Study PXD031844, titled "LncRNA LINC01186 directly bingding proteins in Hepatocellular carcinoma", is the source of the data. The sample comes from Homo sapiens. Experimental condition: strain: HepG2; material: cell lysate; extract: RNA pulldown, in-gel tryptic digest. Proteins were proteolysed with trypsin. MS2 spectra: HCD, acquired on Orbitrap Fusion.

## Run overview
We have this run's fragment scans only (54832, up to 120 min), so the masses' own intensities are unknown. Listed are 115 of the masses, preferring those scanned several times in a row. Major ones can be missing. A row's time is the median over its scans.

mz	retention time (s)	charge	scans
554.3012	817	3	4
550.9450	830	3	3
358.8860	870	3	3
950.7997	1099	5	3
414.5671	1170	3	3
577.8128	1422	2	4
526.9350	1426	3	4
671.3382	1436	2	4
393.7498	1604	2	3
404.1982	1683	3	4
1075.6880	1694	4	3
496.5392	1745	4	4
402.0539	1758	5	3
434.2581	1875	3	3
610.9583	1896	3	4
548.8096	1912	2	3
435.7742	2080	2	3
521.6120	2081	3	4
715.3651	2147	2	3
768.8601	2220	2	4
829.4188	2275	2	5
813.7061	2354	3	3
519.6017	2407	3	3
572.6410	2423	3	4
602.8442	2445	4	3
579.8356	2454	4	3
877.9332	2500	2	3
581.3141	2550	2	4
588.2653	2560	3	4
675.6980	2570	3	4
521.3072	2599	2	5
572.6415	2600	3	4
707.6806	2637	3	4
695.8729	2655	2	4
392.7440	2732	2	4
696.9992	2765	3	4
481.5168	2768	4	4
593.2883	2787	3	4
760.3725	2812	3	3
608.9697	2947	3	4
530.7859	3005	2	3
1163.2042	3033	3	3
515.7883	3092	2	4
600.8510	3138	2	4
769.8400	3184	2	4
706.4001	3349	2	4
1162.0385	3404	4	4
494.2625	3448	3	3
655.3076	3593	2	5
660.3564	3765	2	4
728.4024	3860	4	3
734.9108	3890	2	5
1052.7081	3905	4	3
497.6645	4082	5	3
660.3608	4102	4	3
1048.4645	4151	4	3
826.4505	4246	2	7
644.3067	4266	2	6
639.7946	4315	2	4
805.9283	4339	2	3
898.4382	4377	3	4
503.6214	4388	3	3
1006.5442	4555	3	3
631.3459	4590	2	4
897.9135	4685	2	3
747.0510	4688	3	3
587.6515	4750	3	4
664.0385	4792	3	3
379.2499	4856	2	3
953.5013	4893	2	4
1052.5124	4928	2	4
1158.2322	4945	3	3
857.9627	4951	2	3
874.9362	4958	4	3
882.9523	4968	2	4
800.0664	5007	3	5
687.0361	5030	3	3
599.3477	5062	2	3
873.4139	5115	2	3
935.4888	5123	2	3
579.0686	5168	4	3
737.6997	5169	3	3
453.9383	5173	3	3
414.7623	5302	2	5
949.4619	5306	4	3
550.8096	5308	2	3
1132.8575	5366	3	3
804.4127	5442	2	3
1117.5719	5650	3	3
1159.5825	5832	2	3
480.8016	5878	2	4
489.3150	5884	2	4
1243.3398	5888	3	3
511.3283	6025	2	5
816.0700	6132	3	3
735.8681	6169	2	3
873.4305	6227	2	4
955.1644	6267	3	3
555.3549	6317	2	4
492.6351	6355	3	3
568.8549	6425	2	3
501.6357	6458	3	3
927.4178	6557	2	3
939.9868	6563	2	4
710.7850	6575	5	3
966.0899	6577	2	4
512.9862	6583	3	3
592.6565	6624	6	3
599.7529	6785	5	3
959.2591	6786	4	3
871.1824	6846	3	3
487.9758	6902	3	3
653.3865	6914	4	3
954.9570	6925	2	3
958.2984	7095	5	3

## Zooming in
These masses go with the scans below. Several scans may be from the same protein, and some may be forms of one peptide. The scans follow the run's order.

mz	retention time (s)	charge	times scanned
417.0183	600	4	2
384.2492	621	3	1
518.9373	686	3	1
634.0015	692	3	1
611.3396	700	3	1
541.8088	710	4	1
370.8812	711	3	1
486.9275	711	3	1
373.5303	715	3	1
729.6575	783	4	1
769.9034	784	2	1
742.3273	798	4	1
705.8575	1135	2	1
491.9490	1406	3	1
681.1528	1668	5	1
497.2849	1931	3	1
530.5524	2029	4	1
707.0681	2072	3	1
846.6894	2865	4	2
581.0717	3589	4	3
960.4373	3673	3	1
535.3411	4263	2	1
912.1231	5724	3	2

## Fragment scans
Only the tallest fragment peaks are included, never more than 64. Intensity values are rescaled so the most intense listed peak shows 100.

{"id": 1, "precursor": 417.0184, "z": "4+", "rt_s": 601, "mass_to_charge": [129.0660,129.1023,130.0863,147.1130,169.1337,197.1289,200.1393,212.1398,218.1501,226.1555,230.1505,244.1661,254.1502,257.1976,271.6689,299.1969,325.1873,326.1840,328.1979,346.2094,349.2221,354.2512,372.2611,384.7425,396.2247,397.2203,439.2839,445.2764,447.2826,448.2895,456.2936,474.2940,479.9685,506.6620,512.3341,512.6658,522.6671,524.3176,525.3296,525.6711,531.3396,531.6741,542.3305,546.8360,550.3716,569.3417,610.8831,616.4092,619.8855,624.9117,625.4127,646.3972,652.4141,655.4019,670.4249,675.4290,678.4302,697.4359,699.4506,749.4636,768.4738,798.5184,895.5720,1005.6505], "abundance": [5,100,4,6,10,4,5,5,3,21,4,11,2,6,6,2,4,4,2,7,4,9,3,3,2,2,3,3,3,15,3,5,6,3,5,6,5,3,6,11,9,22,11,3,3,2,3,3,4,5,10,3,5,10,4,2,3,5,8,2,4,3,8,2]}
Marked peaks: no ion series assigned
Putative peptide: unassigned

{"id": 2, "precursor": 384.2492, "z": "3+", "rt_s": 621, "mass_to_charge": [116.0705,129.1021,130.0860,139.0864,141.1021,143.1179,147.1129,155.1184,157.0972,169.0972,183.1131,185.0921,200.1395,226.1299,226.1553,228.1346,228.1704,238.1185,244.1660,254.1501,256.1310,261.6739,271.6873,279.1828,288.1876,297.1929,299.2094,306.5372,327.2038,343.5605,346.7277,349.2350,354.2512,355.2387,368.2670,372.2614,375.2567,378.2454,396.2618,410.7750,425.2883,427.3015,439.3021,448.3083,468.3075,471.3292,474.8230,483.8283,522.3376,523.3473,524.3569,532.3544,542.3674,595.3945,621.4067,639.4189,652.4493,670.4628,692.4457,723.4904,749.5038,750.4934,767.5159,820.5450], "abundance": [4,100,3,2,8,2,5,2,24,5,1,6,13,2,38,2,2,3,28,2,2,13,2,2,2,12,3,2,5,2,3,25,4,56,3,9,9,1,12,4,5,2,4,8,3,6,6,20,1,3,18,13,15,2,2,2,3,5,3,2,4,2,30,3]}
Marked peaks:
m/z 129.1021: y1-H2O
m/z 130.0860: y1-NH3
m/z 141.1021: internal PA-CO
m/z 147.1129: y1
m/z 157.0972: a2
m/z 169.0972: internal PA
m/z 185.0921: b2
m/z 200.1395: internal AK
m/z 226.1553: y2-H2O
m/z 228.1346: a3
m/z 228.1704: internal VK
m/z 238.1185: b3-H2O
m/z 244.1660: y2
m/z 256.1310: b3
m/z 271.6873: y5++
m/z 297.1929: internal PAK
m/z 299.2094: y8+++
m/z 354.2512: y3-H2O
m/z 355.2387: y3-NH3
m/z 372.2614: y3
m/z 378.2454: prec-H2O+++
m/z 396.2618: internal PKAV
m/z 425.2883: internal AKPK
m/z 427.3015: internal KAVK
m/z 448.3083: y8++
m/z 471.3292: y4
m/z 483.8283: y9++
m/z 522.3376: internal PAKPK
m/z 524.3569: internal PKAVK
m/z 532.3544: y10++
m/z 542.3674: y5
m/z 621.4067: internal PKAVKP
m/z 670.4628: y6
m/z 750.4934: y7-NH3
m/z 767.5159: y7
Putative peptide: SPAKPKAVKPK, confident
Protein: Histone H1.5 (H1-5, P16401)

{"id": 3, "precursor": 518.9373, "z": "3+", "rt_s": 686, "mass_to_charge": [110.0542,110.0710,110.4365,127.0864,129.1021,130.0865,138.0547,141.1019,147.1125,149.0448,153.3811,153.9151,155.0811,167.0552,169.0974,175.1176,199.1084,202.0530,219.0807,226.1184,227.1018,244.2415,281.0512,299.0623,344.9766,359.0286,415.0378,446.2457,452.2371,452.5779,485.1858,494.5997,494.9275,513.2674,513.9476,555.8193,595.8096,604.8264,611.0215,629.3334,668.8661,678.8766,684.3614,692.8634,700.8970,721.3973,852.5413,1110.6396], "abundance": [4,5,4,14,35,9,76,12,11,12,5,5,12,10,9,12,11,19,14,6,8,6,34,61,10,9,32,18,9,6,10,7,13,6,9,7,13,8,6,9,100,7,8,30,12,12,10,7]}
Marked peaks:
m/z 129.1021: y1-H2O
m/z 130.0865: y1-NH3
m/z 147.1125: y1
m/z 155.0811: b2-CH4SO
m/z 219.0807: b2
m/z 226.1184: internal GPA
m/z 446.2457: y12+++
m/z 485.1858: internal PEEE
m/z 513.2674: prec-NH3+++
m/z 555.8193: y10++
m/z 668.8661: y12++
m/z 852.5413: y8
m/z 1110.6396: y10
Putative peptide: AM[Oxidation]PEEEPVRGPAKK, fairly confident
Protein: Probable ATP-dependent RNA helicase DDX27 (DDX27, Q96GQ7)

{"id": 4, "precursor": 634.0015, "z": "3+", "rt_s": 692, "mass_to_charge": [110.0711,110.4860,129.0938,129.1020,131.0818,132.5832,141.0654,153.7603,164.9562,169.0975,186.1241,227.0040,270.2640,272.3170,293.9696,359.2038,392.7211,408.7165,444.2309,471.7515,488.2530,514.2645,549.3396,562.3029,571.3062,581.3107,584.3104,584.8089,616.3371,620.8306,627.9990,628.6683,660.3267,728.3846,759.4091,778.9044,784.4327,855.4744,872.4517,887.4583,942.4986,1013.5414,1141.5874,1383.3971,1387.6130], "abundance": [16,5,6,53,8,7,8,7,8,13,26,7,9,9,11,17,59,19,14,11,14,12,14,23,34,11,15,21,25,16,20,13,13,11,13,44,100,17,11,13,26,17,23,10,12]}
Marked peaks:
m/z 131.0818: a2
m/z 141.0654: b2-H2O
m/z 169.0975: internal AP
m/z 186.1241: internal GK
m/z 359.2038: y3
m/z 392.7211: y7++
m/z 408.7165: b9++
m/z 444.2309: b10++
m/z 471.7515: y9++
m/z 488.2530: y4
m/z 514.2645: b6-H2O
m/z 562.3029: y12-H2O++
m/z 571.3062: y12++
m/z 581.3107: y18+++
m/z 616.3371: y5
m/z 620.8306: y13++
m/z 627.9990: prec-H2O+++
m/z 660.3267: b7
m/z 728.3846: y15++
m/z 759.4091: b8
m/z 778.9044: y16++
m/z 784.4327: y7
m/z 855.4744: y8
m/z 887.4583: b10
m/z 942.4986: y9
m/z 1013.5414: y10
m/z 1141.5874: y12
Putative peptide: ASGKTSQVGAASAPAKESPR, confident
Protein: Treacle protein (TCOF1, Q13428)

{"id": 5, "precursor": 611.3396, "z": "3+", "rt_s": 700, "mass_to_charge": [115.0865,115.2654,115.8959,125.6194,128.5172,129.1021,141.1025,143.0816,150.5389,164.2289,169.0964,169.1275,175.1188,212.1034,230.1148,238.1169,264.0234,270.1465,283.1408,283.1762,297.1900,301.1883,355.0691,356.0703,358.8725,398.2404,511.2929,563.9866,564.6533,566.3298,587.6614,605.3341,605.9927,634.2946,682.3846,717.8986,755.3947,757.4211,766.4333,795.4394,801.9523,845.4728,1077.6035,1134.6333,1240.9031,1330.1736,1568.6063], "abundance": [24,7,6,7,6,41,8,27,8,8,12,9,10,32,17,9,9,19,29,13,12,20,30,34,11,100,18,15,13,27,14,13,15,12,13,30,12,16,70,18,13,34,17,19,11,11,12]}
Marked peaks:
m/z 115.0865: a2
m/z 129.1021: y1-H2O
m/z 141.1025: internal AP-CO
m/z 143.0816: b2
m/z 169.0964: internal AP
m/z 212.1034: b3-H2O
m/z 230.1148: b3
m/z 270.1465: internal ATP
m/z 283.1408: b4-H2O
m/z 283.1762: y3-H2O
m/z 297.1900: internal PAK
m/z 301.1883: y3
m/z 398.2404: y4
m/z 566.3298: y6
m/z 587.6614: y20+++
m/z 605.3341: prec-H2O+++
m/z 682.3846: y15++
m/z 717.8986: b17++
m/z 755.3947: b9
m/z 757.4211: b18-H2O++
m/z 766.4333: y17++
m/z 795.4394: y9
m/z 801.9523: y18++
m/z 845.4728: y19++
m/z 1077.6035: y12
Putative peptide: AASAPAKGTPGKGATPAPPGK, fairly confident
Protein: Treacle protein (TCOF1, Q13428)

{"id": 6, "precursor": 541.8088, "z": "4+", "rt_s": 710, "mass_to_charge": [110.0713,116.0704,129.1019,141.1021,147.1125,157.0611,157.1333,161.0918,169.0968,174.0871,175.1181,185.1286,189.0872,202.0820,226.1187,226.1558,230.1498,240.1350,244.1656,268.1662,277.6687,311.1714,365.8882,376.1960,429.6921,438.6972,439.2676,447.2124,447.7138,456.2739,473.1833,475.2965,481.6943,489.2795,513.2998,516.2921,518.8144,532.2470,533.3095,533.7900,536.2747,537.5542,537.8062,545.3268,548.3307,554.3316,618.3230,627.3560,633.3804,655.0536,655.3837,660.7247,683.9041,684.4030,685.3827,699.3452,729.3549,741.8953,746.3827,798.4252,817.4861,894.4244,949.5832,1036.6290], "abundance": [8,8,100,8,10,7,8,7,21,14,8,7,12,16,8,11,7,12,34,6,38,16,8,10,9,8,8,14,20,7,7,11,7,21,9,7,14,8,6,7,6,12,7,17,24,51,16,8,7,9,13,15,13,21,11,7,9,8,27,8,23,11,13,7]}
Marked peaks:
m/z 129.1019: y1-H2O
m/z 147.1125: y1
m/z 174.0871: a2
m/z 202.0820: b2
m/z 226.1558: y2-H2O
m/z 240.1350: internal PAA
m/z 244.1656: y2
m/z 268.1662: internal PAV
m/z 277.6687: y6++
m/z 311.1714: internal PAAA
m/z 456.2739: y14+++
m/z 475.2965: y10++
m/z 513.2998: y21++++
m/z 518.8144: y11++
m/z 537.5542: prec-NH3++++
m/z 537.8062: prec-NH3++++ M+1
m/z 545.3268: y17+++
m/z 554.3316: y6
m/z 633.3804: y13++
m/z 655.0536: y20+++
m/z 655.3837: y20+++ M+1
m/z 683.9041: y14++
m/z 684.4030: y14++ M+1
m/z 699.3452: b7
m/z 741.8953: b15++
m/z 798.4252: b8
m/z 817.4861: y17++
m/z 949.5832: y10
m/z 1036.6290: y11
Putative peptide: NSSNKPAVTTKSPAVKPAAAPK, confident
Protein: Nucleolar and coiled-body phosphoprotein 1 (NOLC1, Q14978)

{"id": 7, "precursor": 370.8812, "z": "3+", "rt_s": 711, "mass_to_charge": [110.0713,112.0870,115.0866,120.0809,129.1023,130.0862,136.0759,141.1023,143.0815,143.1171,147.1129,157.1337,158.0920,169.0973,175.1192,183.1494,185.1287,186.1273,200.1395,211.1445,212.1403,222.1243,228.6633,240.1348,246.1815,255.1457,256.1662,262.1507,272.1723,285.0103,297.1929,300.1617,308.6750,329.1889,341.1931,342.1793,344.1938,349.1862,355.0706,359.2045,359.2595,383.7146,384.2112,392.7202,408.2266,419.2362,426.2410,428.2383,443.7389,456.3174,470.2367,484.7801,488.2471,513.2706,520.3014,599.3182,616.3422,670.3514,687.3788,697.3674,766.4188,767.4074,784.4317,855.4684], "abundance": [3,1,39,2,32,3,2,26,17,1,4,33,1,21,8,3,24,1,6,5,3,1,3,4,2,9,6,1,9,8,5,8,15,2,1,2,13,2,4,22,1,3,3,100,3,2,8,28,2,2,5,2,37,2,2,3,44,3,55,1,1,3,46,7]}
Marked peaks:
m/z 112.0870: imm. R-NH3
m/z 115.0866: a2
m/z 141.1023: internal AP-CO
m/z 143.0815: b2
m/z 157.1337: internal AL-CO
m/z 158.0920: y1-NH3
m/z 169.0973: internal AP
m/z 175.1192: y1
m/z 185.1287: internal AL
m/z 200.1395: internal AK
m/z 240.1348: internal APA
m/z 255.1457: y2-NH3
m/z 256.1662: b3
m/z 272.1723: y2
m/z 297.1929: internal PAK
m/z 300.1617: y5-NH3++
m/z 308.6750: y5++
m/z 341.1931: y3-H2O
m/z 342.1793: y3-NH3
m/z 344.1938: y6++
m/z 359.2045: y3
m/z 383.7146: y7-H2O++
m/z 392.7202: y7++
m/z 419.2362: y8-H2O++
m/z 428.2383: y8++
m/z 470.2367: y4-H2O
m/z 484.7801: y9++
m/z 488.2471: y4
m/z 513.2706: internal PAKES
m/z 520.3014: y10++
m/z 599.3182: y5-NH3
m/z 616.3422: y5
m/z 670.3514: y6-NH3
m/z 687.3788: y6
m/z 766.4188: y7-H2O
m/z 767.4074: y7-NH3
m/z 784.4317: y7
m/z 855.4684: y8
Putative peptide: AALAPAKESPR, confident
Protein: Treacle protein (TCOF1, Q13428)

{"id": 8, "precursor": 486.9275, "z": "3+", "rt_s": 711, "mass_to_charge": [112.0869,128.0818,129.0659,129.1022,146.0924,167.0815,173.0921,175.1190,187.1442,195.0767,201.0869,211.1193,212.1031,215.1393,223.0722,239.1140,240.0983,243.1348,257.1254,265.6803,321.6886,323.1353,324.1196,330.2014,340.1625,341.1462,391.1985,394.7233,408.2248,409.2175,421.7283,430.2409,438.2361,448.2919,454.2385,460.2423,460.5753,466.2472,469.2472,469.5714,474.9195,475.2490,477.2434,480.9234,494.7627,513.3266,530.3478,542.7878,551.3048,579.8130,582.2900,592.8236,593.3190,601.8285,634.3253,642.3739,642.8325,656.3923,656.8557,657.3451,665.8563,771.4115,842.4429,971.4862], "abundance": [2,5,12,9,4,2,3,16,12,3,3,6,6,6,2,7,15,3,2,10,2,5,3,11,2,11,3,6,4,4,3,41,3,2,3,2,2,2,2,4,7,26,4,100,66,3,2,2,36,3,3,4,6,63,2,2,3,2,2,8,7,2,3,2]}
Marked peaks:
m/z 112.0869: imm. R-NH3
m/z 173.0921: internal EA-CO
m/z 175.1190: y1
m/z 187.1442: internal TL-CO
m/z 201.0869: internal EA
m/z 215.1393: internal TL
m/z 239.1140: b2-H2O
m/z 240.0983: b2-NH3
m/z 243.1348: internal LE
m/z 257.1254: b2
m/z 265.6803: y4++
m/z 321.6886: y5-NH3++
m/z 330.2014: y5++
m/z 340.1625: b3-H2O
m/z 341.1462: b3-NH3
m/z 394.7233: y6++
m/z 421.7283: y7-NH3++
m/z 430.2409: y7++
m/z 480.9234: prec-H2O+++
m/z 494.7627: y8++
m/z 513.3266: y4-NH3
m/z 530.3478: y4
m/z 542.7878: y9-NH3++
m/z 551.3048: y9++
m/z 582.2900: b5-H2O
m/z 592.8236: y10-H2O++
m/z 593.3190: y10-NH3++
m/z 601.8285: y10++
m/z 642.3739: y5-NH3
m/z 642.8325: b11++
m/z 656.8557: y11-H2O++
m/z 657.3451: y11-NH3++
m/z 665.8563: y11++
m/z 771.4115: y6-NH3
m/z 842.4429: y7-NH3
m/z 971.4862: y8-NH3
Putative peptide: QQTLEAEEAKRR, confident
Protein: Drebrin (DBN1, Q16643)

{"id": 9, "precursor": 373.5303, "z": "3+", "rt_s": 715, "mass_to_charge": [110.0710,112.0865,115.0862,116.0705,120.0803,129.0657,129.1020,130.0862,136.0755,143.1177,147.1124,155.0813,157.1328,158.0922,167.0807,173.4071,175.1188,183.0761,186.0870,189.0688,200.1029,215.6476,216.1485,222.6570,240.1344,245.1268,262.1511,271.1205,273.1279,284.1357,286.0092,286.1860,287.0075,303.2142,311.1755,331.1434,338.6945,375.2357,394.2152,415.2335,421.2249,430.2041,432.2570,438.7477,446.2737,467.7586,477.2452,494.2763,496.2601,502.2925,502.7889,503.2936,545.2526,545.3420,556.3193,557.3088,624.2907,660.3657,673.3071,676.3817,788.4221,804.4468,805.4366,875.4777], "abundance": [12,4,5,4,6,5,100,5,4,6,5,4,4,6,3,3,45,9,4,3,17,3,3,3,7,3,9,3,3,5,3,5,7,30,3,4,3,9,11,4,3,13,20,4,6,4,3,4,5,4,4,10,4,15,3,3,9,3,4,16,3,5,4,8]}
Marked peaks:
m/z 112.0865: imm. R-NH3
m/z 158.0922: y1-NH3
m/z 175.1188: y1
m/z 245.1268: y2-NH3
m/z 262.1511: y2
m/z 271.1205: b2-NH3
m/z 273.1279: b4++
m/z 375.2357: y3
m/z 446.2737: y4
m/z 494.2763: y8++
m/z 545.2526: b4
m/z 556.3193: y5-H2O
m/z 557.3088: y5-NH3
m/z 673.3071: b5
Putative peptide: MREQQALSR, confident
Protein: Procollagen galactosyltransferase 1 (COLGALT1, Q8NBJ5)
Likely also present: LKAQMIEKR, 3+, precursor 372.89. Ions: y2 303.2142, y3 432.2570, y4 545.3420, y5 676.3817, y7 875.4777

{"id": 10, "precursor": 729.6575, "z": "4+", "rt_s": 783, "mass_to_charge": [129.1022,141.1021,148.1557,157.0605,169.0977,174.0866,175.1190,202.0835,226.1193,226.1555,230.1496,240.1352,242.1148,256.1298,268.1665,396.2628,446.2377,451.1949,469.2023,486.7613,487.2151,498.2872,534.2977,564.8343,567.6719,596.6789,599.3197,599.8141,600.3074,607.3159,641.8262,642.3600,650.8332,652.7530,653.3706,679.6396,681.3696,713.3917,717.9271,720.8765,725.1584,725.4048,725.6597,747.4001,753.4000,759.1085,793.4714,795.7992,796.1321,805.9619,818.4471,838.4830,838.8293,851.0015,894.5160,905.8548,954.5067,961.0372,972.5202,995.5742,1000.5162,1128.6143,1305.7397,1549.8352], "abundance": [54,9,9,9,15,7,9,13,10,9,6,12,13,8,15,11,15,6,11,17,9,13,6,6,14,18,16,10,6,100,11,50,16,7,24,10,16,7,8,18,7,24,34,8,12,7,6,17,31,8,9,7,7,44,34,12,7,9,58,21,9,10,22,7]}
Relative to scan 6, the neutral mass is about 751.39 Da heavier. The peaks in common include that scan's b2. Moved by the same mass, divided by the ion's charge: scan 6's y2 to 995.5742 (y10 here), y6 to 1305.7397 (y14 here), y6++ to 653.3706 (y14++ here), y10++ to 851.0015 (y18++ here), y11++ to 894.5160 (y19++ here).
Marked peaks:
m/z 129.1022: y1-H2O
m/z 174.0866: a2
m/z 202.0835: b2
m/z 240.1352: internal PAA
m/z 256.1298: internal SPA
m/z 268.1665: internal PAV
m/z 396.2628: internal KPAV
m/z 446.2377: y5
m/z 498.2872: y10++
m/z 567.6719: y18+++
m/z 596.6789: y19+++
m/z 599.3197: b12-H2O++
m/z 599.8141: b12-NH3++
m/z 642.3600: y7
m/z 653.3706: y14++
m/z 725.1584: prec-H2O++++
m/z 725.4048: prec-NH3++++
m/z 725.6597: prec-NH3++++ M+1
m/z 753.4000: y8-NH3
m/z 795.7992: y25+++
m/z 796.1321: y25+++ M+1
m/z 805.9619: b16++
m/z 838.4830: y26+++
m/z 851.0015: y18++
m/z 894.5160: y19++
m/z 961.0372: b20++
m/z 972.5202: a10
m/z 995.5742: y10
m/z 1000.5162: b10
m/z 1128.6143: b11
m/z 1305.7397: y14
Putative peptide: NSSNKPAVTTKSPAVKPAAAPKQPVGGGQK, fairly confident
Protein: Nucleolar and coiled-body phosphoprotein 1 (NOLC1, Q14978)

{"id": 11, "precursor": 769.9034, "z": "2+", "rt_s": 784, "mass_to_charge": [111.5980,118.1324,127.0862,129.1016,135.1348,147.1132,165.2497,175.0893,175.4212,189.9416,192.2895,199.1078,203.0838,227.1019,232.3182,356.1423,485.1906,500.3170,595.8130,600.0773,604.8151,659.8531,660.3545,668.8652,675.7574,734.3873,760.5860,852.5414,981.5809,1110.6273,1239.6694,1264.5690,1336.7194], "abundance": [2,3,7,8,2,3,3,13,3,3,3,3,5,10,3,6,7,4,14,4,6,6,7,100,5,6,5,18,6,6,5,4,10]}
Compared with scan 3, the neutral mass is about 16.00 Da lighter. Recurring here: scan 3's y1, y8, y10 and y12++. Shifted by that mass: that scan's b2 to 203.0838.
Marked peaks:
m/z 129.1016: y1-H2O
m/z 147.1132: y1
m/z 175.0893: a2
m/z 199.1078: internal PE-CO
m/z 203.0838: b2
m/z 227.1019: internal PE
m/z 356.1423: internal PEE
m/z 485.1906: internal PEEE
m/z 500.3170: y5
m/z 659.8531: y12-H2O++
m/z 660.3545: y12-NH3++
m/z 668.8652: y12++
m/z 734.3873: y13++
m/z 852.5414: y8
m/z 981.5809: y9
m/z 1110.6273: y10
m/z 1239.6694: y11
m/z 1336.7194: y12
Putative peptide: AMPEEEPVRGPAKK, confident
Protein: Probable ATP-dependent RNA helicase DDX27 (DDX27, Q96GQ7)

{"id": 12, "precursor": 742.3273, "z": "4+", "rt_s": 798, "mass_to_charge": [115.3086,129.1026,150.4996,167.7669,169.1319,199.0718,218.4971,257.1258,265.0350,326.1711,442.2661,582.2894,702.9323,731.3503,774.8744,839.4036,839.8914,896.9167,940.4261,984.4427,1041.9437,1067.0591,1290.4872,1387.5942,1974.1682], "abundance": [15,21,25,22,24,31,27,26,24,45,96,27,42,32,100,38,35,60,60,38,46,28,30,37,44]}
Marked peaks:
m/z 129.1026: y1-H2O
m/z 257.1258: b2
m/z 326.1711: internal PVE
m/z 442.2661: y4
m/z 582.2894: b5
m/z 731.3503: y13++
m/z 774.8744: y14++
m/z 839.4036: y15++
m/z 896.9167: y16++
m/z 940.4261: y17++
Putative peptide: QQPVESSEDSSDESDSSSEEEKKPPTK, fairly confident
Protein: Nucleolar and coiled-body phosphoprotein 1 (NOLC1, Q14978)

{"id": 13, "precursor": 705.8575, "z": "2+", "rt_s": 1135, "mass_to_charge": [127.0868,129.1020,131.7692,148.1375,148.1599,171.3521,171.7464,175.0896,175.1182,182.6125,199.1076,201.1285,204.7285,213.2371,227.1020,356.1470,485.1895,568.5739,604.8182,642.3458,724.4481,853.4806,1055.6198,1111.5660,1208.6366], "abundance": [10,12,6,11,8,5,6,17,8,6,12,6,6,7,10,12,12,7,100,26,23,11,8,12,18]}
Compared with scan 11, this peptide measures about 128.09 Da lighter. Moved by the same mass, divided by the ion's charge: scan 11's y8 to 724.4481 (y7 here), y9 to 853.4806 (y8 here), y11 to 1111.5660 (y10 here), y12 to 1208.6366 (y11 here), y12++ to 604.8182 (y11++ here).
Marked peaks:
m/z 129.1020: y1-H2O
m/z 175.0896: a2
m/z 199.1076: internal PE-CO
m/z 227.1020: internal PE
m/z 356.1470: internal PEE
m/z 485.1895: internal PEEE
m/z 604.8182: y11++
m/z 724.4481: y7
m/z 853.4806: y8
m/z 1111.5660: y10
m/z 1208.6366: y11
Putative peptide: AMPEEEPVRGPAK, fairly confident
Protein: Probable ATP-dependent RNA helicase DDX27 (DDX27, Q96GQ7)

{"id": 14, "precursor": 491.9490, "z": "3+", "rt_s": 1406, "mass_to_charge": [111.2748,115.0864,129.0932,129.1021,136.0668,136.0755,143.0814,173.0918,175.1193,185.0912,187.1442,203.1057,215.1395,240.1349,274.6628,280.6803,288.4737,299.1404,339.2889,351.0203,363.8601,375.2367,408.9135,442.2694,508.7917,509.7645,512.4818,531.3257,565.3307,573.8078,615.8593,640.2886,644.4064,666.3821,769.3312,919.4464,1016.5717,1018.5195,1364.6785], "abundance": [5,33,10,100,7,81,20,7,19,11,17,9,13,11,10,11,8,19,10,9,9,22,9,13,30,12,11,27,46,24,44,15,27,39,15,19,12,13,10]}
Marked peaks:
m/z 115.0864: a2
m/z 143.0814: b2
m/z 175.1193: y1
m/z 442.2694: y7-H2O++
m/z 508.7917: y8++
m/z 531.3257: y4
m/z 565.3307: y9++
m/z 615.8593: y10++
m/z 644.4064: y5
m/z 666.3821: y11++
m/z 1016.5717: y8
Putative peptide: AATTLDEKIEKVR, confident
Protein: Probable ATP-dependent RNA helicase DDX27 (DDX27, Q96GQ7)

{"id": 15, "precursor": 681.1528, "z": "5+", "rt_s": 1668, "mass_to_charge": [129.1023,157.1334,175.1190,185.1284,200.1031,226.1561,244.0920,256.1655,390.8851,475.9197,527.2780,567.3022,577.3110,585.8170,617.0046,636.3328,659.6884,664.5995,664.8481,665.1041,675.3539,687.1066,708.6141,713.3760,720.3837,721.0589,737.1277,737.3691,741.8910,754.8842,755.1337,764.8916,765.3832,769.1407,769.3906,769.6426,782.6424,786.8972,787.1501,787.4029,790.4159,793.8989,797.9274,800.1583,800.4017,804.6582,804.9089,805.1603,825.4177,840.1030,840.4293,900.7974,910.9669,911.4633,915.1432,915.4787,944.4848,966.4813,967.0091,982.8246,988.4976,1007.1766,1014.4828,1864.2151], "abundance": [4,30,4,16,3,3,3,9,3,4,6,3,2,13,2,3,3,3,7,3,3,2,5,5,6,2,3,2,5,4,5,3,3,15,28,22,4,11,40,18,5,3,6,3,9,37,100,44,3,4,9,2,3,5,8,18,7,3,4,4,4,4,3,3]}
Marked peaks:
m/z 157.1334: a2
m/z 175.1190: y1
m/z 185.1284: b2
m/z 200.1031: internal AAG
m/z 244.0920: internal GAD
m/z 256.1655: b3
m/z 390.8851: y11+++
m/z 475.9197: y14+++
m/z 527.2780: y16+++
m/z 577.3110: y11-NH3++
m/z 585.8170: y11++
m/z 636.3328: y12++
m/z 664.8481: y13++
m/z 713.3760: y14++
m/z 720.3837: y22+++
m/z 741.8910: y15++
m/z 790.4159: y16++
m/z 840.1030: y25+++
m/z 910.9669: b19++
m/z 911.4633: b19++ M+1
m/z 915.1432: y27+++
m/z 915.4787: y27+++ M+1
Putative peptide: ALAAGADSPKTEEARPSPAPGPGTPTGTPTRTPSR isolated at M+2, fairly confident
Protein: TBC1 domain family member 10B (TBC1D10B, Q4KMP7)

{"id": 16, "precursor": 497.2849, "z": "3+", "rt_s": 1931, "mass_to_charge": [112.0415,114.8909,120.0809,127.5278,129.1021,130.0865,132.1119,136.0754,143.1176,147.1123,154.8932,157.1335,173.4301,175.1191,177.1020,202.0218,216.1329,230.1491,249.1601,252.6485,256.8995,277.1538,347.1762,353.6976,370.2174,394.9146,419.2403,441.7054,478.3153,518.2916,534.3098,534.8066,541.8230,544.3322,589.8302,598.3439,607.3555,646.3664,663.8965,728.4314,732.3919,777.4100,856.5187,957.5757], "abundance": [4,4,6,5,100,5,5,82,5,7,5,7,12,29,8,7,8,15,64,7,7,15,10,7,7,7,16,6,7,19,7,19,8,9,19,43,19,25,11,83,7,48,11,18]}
Marked peaks:
m/z 136.0754: imm. Y
m/z 175.1191: y1
m/z 230.1491: internal TK
m/z 249.1601: a2
m/z 277.1538: b2
m/z 518.2916: y4
m/z 534.3098: y9-H2O++
m/z 534.8066: y9-NH3++
m/z 598.3439: y10-H2O++
m/z 607.3555: y10++
m/z 663.8965: y11++
m/z 728.4314: y6
m/z 856.5187: y7
m/z 957.5757: y8
Putative peptide: YIQQTKPLTLER, confident
Protein: Cleavage and polyadenylation specificity factor subunit 5 (NUDT21, O43809)

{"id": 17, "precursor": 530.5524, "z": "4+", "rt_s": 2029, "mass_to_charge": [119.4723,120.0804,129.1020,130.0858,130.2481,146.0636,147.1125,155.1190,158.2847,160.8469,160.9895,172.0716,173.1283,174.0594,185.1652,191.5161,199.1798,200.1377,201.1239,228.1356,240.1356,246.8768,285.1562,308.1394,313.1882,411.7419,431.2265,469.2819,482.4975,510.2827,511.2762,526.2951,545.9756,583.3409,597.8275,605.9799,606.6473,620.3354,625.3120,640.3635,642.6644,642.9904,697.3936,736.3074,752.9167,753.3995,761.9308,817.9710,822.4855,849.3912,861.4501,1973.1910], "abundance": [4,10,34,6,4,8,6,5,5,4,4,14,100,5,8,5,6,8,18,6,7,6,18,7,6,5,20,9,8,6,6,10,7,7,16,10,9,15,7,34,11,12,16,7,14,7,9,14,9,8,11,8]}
Marked peaks:
m/z 129.1020: y1-H2O
m/z 130.0858: y1-NH3
m/z 147.1125: y1
m/z 172.0716: internal GN
m/z 173.1283: a2
m/z 200.1377: internal AK
m/z 201.1239: b2
m/z 228.1356: internal NI
m/z 240.1356: b3-H2O
m/z 285.1562: internal LGN
m/z 313.1882: internal LQA
m/z 411.7419: y8++
m/z 469.2819: y4
m/z 526.2951: y5
m/z 583.3409: y17+++
m/z 597.8275: y12++
m/z 640.3635: y19+++
m/z 697.3936: y14++
m/z 752.9167: y15-NH3++
m/z 817.9710: y16++
m/z 822.4855: y8
Putative peptide: SLGNILQAKPTSSPAKGPPQK, fairly confident
Protein: Treacle protein (TCOF1, Q13428)

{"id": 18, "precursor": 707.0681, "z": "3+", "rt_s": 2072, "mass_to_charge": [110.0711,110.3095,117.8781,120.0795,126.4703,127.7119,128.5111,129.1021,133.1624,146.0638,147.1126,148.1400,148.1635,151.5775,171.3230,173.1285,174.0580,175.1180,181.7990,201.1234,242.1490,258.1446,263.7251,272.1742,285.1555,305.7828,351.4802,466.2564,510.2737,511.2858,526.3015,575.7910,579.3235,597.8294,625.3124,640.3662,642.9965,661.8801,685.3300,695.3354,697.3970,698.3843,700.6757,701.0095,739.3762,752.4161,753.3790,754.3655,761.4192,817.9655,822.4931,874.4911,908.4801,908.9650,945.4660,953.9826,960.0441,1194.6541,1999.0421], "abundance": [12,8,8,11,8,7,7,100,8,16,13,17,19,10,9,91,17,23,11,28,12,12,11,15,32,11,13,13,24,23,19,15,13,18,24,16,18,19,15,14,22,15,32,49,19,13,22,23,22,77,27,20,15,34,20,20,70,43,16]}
The same neutral mass as scan 17, in a different charge state. Recurring here: scan 17's b2, y1, y5, y8, y12++, y14++ and y16++.
Marked peaks:
m/z 129.1021: y1-H2O
m/z 147.1126: y1
m/z 173.1285: a2
m/z 201.1234: b2
m/z 258.1446: b3
m/z 285.1555: internal LGN
m/z 526.3015: y5
m/z 597.8294: y12++
m/z 640.3662: b13-H2O++
m/z 661.8801: y13++
m/z 697.3970: y14++
m/z 752.4161: y15-H2O++
m/z 761.4192: y15++
m/z 817.9655: y16++
m/z 822.4931: y8
m/z 874.4911: b18++
m/z 960.0441: y19++
m/z 1194.6541: y12
Putative peptide: SLGNILQAKPTSSPAKGPPQK, confident
Protein: Treacle protein (TCOF1, Q13428)

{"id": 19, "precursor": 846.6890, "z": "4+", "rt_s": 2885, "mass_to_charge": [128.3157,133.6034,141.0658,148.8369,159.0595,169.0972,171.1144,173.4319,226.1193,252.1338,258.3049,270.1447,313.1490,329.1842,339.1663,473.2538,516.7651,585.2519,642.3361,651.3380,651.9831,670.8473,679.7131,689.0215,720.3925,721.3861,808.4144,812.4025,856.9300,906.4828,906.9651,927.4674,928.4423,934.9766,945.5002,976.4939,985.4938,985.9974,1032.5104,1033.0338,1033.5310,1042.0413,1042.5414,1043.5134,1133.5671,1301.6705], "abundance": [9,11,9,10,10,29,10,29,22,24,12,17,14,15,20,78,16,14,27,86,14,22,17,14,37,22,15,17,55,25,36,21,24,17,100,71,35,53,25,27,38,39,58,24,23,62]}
Marked peaks:
m/z 169.0972: internal PA
m/z 171.1144: internal AV
m/z 226.1193: internal PQ
m/z 252.1338: internal PAT-H2O
m/z 270.1447: internal PAT
m/z 313.1490: internal SPQ
m/z 329.1842: y3-NH3
m/z 473.2538: y9++
m/z 516.7651: y10++
m/z 642.3361: y13-H2O++
m/z 651.3380: y13++
m/z 670.8473: b13++
m/z 720.3925: y7
m/z 812.4025: b16-H2O++
m/z 856.9300: b17++
m/z 906.4828: y19-H2O++
m/z 906.9651: y19-NH3++
m/z 934.9766: b19++
m/z 945.5002: y9
m/z 976.4939: b20-H2O++
m/z 985.4938: b20++
m/z 985.9974: b20++ M+1
m/z 1033.0338: b21-H2O++
m/z 1033.5310: b21-NH3++
m/z 1042.0413: b21++
m/z 1042.5414: b21++ M+1
m/z 1133.5671: y11
m/z 1301.6705: y13
Putative peptide: ISDGKKQEGPATQVDSAVGTLPATSPQSTSVQAK, fairly confident
Protein: a variant or close relative of Treacle protein (TCOF1, Q13428)

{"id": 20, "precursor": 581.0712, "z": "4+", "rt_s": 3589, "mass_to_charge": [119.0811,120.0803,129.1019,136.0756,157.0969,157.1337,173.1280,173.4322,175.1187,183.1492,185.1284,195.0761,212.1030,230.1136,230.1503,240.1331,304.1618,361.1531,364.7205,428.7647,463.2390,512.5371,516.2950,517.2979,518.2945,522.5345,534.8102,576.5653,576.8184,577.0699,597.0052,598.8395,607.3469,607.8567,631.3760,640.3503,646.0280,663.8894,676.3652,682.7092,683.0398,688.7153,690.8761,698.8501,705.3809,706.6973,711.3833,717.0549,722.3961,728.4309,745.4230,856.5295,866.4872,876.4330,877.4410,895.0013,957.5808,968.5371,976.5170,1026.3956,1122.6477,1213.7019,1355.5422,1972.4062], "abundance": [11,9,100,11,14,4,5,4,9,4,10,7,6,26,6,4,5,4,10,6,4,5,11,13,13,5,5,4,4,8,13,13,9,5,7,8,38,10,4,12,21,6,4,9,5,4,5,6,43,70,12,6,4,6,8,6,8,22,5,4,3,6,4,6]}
Against scan 16, the neutral mass is about 831.42 Da heavier. Shared peaks include that scan's y1, y4, y6, y7, y8, y10++ and y11++.
Marked peaks:
m/z 120.0803: imm. F
m/z 129.1019: a2
m/z 136.0756: imm. Y
m/z 157.0969: b2
m/z 175.1187: y1
m/z 212.1030: internal TQ-H2O
m/z 230.1136: internal TQ
m/z 230.1503: a3
m/z 240.1331: b3-H2O
m/z 304.1618: y2
m/z 364.7205: y6++
m/z 428.7647: y7++
m/z 518.2945: y4
m/z 534.8102: y9-NH3++
m/z 576.5653: prec-H2O++++
m/z 576.8184: prec-NH3++++
m/z 577.0699: prec-NH3++++ M+1
m/z 597.0052: y15+++
m/z 598.8395: y10-NH3++
m/z 607.3469: y10++
m/z 631.3760: y5
m/z 646.0280: y16+++
m/z 663.8894: y11++
m/z 688.7153: y17+++
m/z 722.3961: y18+++
m/z 728.4309: y6
m/z 745.4230: y12++
m/z 856.5295: y7
m/z 866.4872: y14++
m/z 895.0013: y15++
m/z 957.5808: y8
m/z 968.5371: y16++
m/z 1213.7019: y10
Putative peptide: GVTQFGNKYIQQTKPLTLER, confident
Protein: Cleavage and polyadenylation specificity factor subunit 5 (NUDT21, O43809)

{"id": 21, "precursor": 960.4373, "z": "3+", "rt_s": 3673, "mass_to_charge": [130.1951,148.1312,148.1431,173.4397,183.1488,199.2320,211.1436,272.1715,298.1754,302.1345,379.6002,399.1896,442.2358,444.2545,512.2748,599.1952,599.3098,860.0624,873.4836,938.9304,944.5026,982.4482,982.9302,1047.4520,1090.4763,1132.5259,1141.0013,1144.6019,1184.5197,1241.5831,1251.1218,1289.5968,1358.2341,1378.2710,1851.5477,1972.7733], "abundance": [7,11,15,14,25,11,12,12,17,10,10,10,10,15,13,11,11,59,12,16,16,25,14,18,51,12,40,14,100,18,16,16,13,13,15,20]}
Marked peaks:
m/z 183.1488: internal PI-CO
m/z 211.1436: internal PI
m/z 272.1715: y2
m/z 298.1754: internal PIS
m/z 302.1345: b3
m/z 399.1896: b4
m/z 444.2545: y4
m/z 512.2748: b5
m/z 599.3098: b6
m/z 860.0624: y24+++
m/z 873.4836: y8
m/z 938.9304: y17++
m/z 944.5026: y9
m/z 982.4482: y18++
m/z 1090.4763: b11
m/z 1141.0013: y21++
m/z 1144.6019: y11
m/z 1184.5197: y22++
m/z 1289.5968: y24++
Putative peptide: VSDPISTSESSEEEEEAEAETAKATPR, fairly confident
Protein: Treacle protein (TCOF1, Q13428)

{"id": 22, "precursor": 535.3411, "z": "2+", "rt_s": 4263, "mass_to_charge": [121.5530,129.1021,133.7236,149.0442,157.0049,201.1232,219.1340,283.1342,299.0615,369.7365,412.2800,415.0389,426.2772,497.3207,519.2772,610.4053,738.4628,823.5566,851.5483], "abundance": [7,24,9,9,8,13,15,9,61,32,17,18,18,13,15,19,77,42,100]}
Marked peaks:
m/z 201.1232: y2-H2O
m/z 219.1340: y2
m/z 369.7365: b6++
m/z 426.2772: b7++
m/z 497.3207: b4
m/z 610.4053: b5
m/z 738.4628: b6
m/z 823.5566: a7
m/z 851.5483: b7
Putative peptide: IRQVLQLLS, confident
Protein: Protein cholesin (CHLSN, Q9BRJ6)

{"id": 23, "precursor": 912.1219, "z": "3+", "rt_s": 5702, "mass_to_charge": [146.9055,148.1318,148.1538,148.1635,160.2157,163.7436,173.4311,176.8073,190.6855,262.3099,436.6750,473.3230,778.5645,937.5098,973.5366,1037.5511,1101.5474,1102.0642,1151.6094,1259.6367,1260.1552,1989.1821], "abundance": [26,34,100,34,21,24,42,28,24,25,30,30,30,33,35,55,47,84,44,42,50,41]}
Marked peaks:
m/z 937.5098: y16++
m/z 1037.5511: y18++
m/z 1102.0642: y19++
m/z 1151.6094: y20++
m/z 1259.6367: y22++
Putative peptide: SESEVEEAAAIIAQRPDN[Deamidated]PREFFK, tentative or SESEVEEAAAIIAQ[Deamidated]RPDNPREFFK, doubtful
The site of the modification is ambiguous.
Protein: Drebrin (DBN1, Q16643), if the peptide is right

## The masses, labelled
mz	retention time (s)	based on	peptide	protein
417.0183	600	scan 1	unlabelled	-
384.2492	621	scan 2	SPAKPKAVKPK	H1-5
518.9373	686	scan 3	AM[Oxidation]PEEEPVRGPAKK	DDX27
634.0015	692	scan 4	ASGKTSQVGAASAPAKESPR	TCOF1
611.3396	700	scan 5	AASAPAKGTPGKGATPAPPGK	TCOF1
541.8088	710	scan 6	NSSNKPAVTTKSPAVKPAAAPK	NOLC1
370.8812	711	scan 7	AALAPAKESPR	TCOF1
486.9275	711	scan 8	QQTLEAEEAKRR	DBN1
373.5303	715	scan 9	MREQQALSR	COLGALT1
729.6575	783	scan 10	NSSNKPAVTTKSPAVKPAAAPKQPVGGGQK	NOLC1
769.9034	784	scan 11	AMPEEEPVRGPAKK	DDX27
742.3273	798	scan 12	QQPVESSEDSSDESDSSSEEEKKPPTK	NOLC1
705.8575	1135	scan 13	AMPEEEPVRGPAK	DDX27
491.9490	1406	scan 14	AATTLDEKIEKVR	DDX27
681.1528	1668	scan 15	ALAAGADSPKTEEARPSPAPGPGTPTGTPTRTPSR isolated at M+2	TBC1D10B
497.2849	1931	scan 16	YIQQTKPLTLER	NUDT21
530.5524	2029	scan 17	SLGNILQAKPTSSPAKGPPQK	TCOF1
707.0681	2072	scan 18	SLGNILQAKPTSSPAKGPPQK	TCOF1
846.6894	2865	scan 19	ISDGKKQEGPATQVDSAVGTLPATSPQSTSVQAK	a variant or close relative of TCOF1
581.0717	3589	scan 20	GVTQFGNKYIQQTKPLTLER	NUDT21
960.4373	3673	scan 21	VSDPISTSESSEEEEEAEAETAKATPR	TCOF1
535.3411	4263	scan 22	IRQVLQLLS	CHLSN
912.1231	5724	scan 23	SESEVEEAAAIIAQRPDN[Deamidated]PREFFK (only a guess)	DBN1, if the peptide is right

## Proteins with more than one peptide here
- Scans 3, 11, 13 and 14: 3 peptides of Probable ATP-dependent RNA helicase DDX27 (DDX27, Q96GQ7). These scans cover residues 82-94 and 695-708 of its 765 residues.
- Scans 4, 5, 7, 17, 18, 19 and 21: 6 peptides of Treacle protein (TCOF1, Q13428) or of its close relatives.
- Scans 6, 10 and 12: 3 peptides of Nucleolar and coiled-body phosphoprotein 1 (NOLC1, Q14978). These scans cover residues 316-342 and 386-415 of its 699 residues.
- Scans 16 and 20: 2 peptides of Cleavage and polyadenylation specificity factor subunit 5 (NUDT21, O43809). These scans cover residues 16-35 of its 227 residues.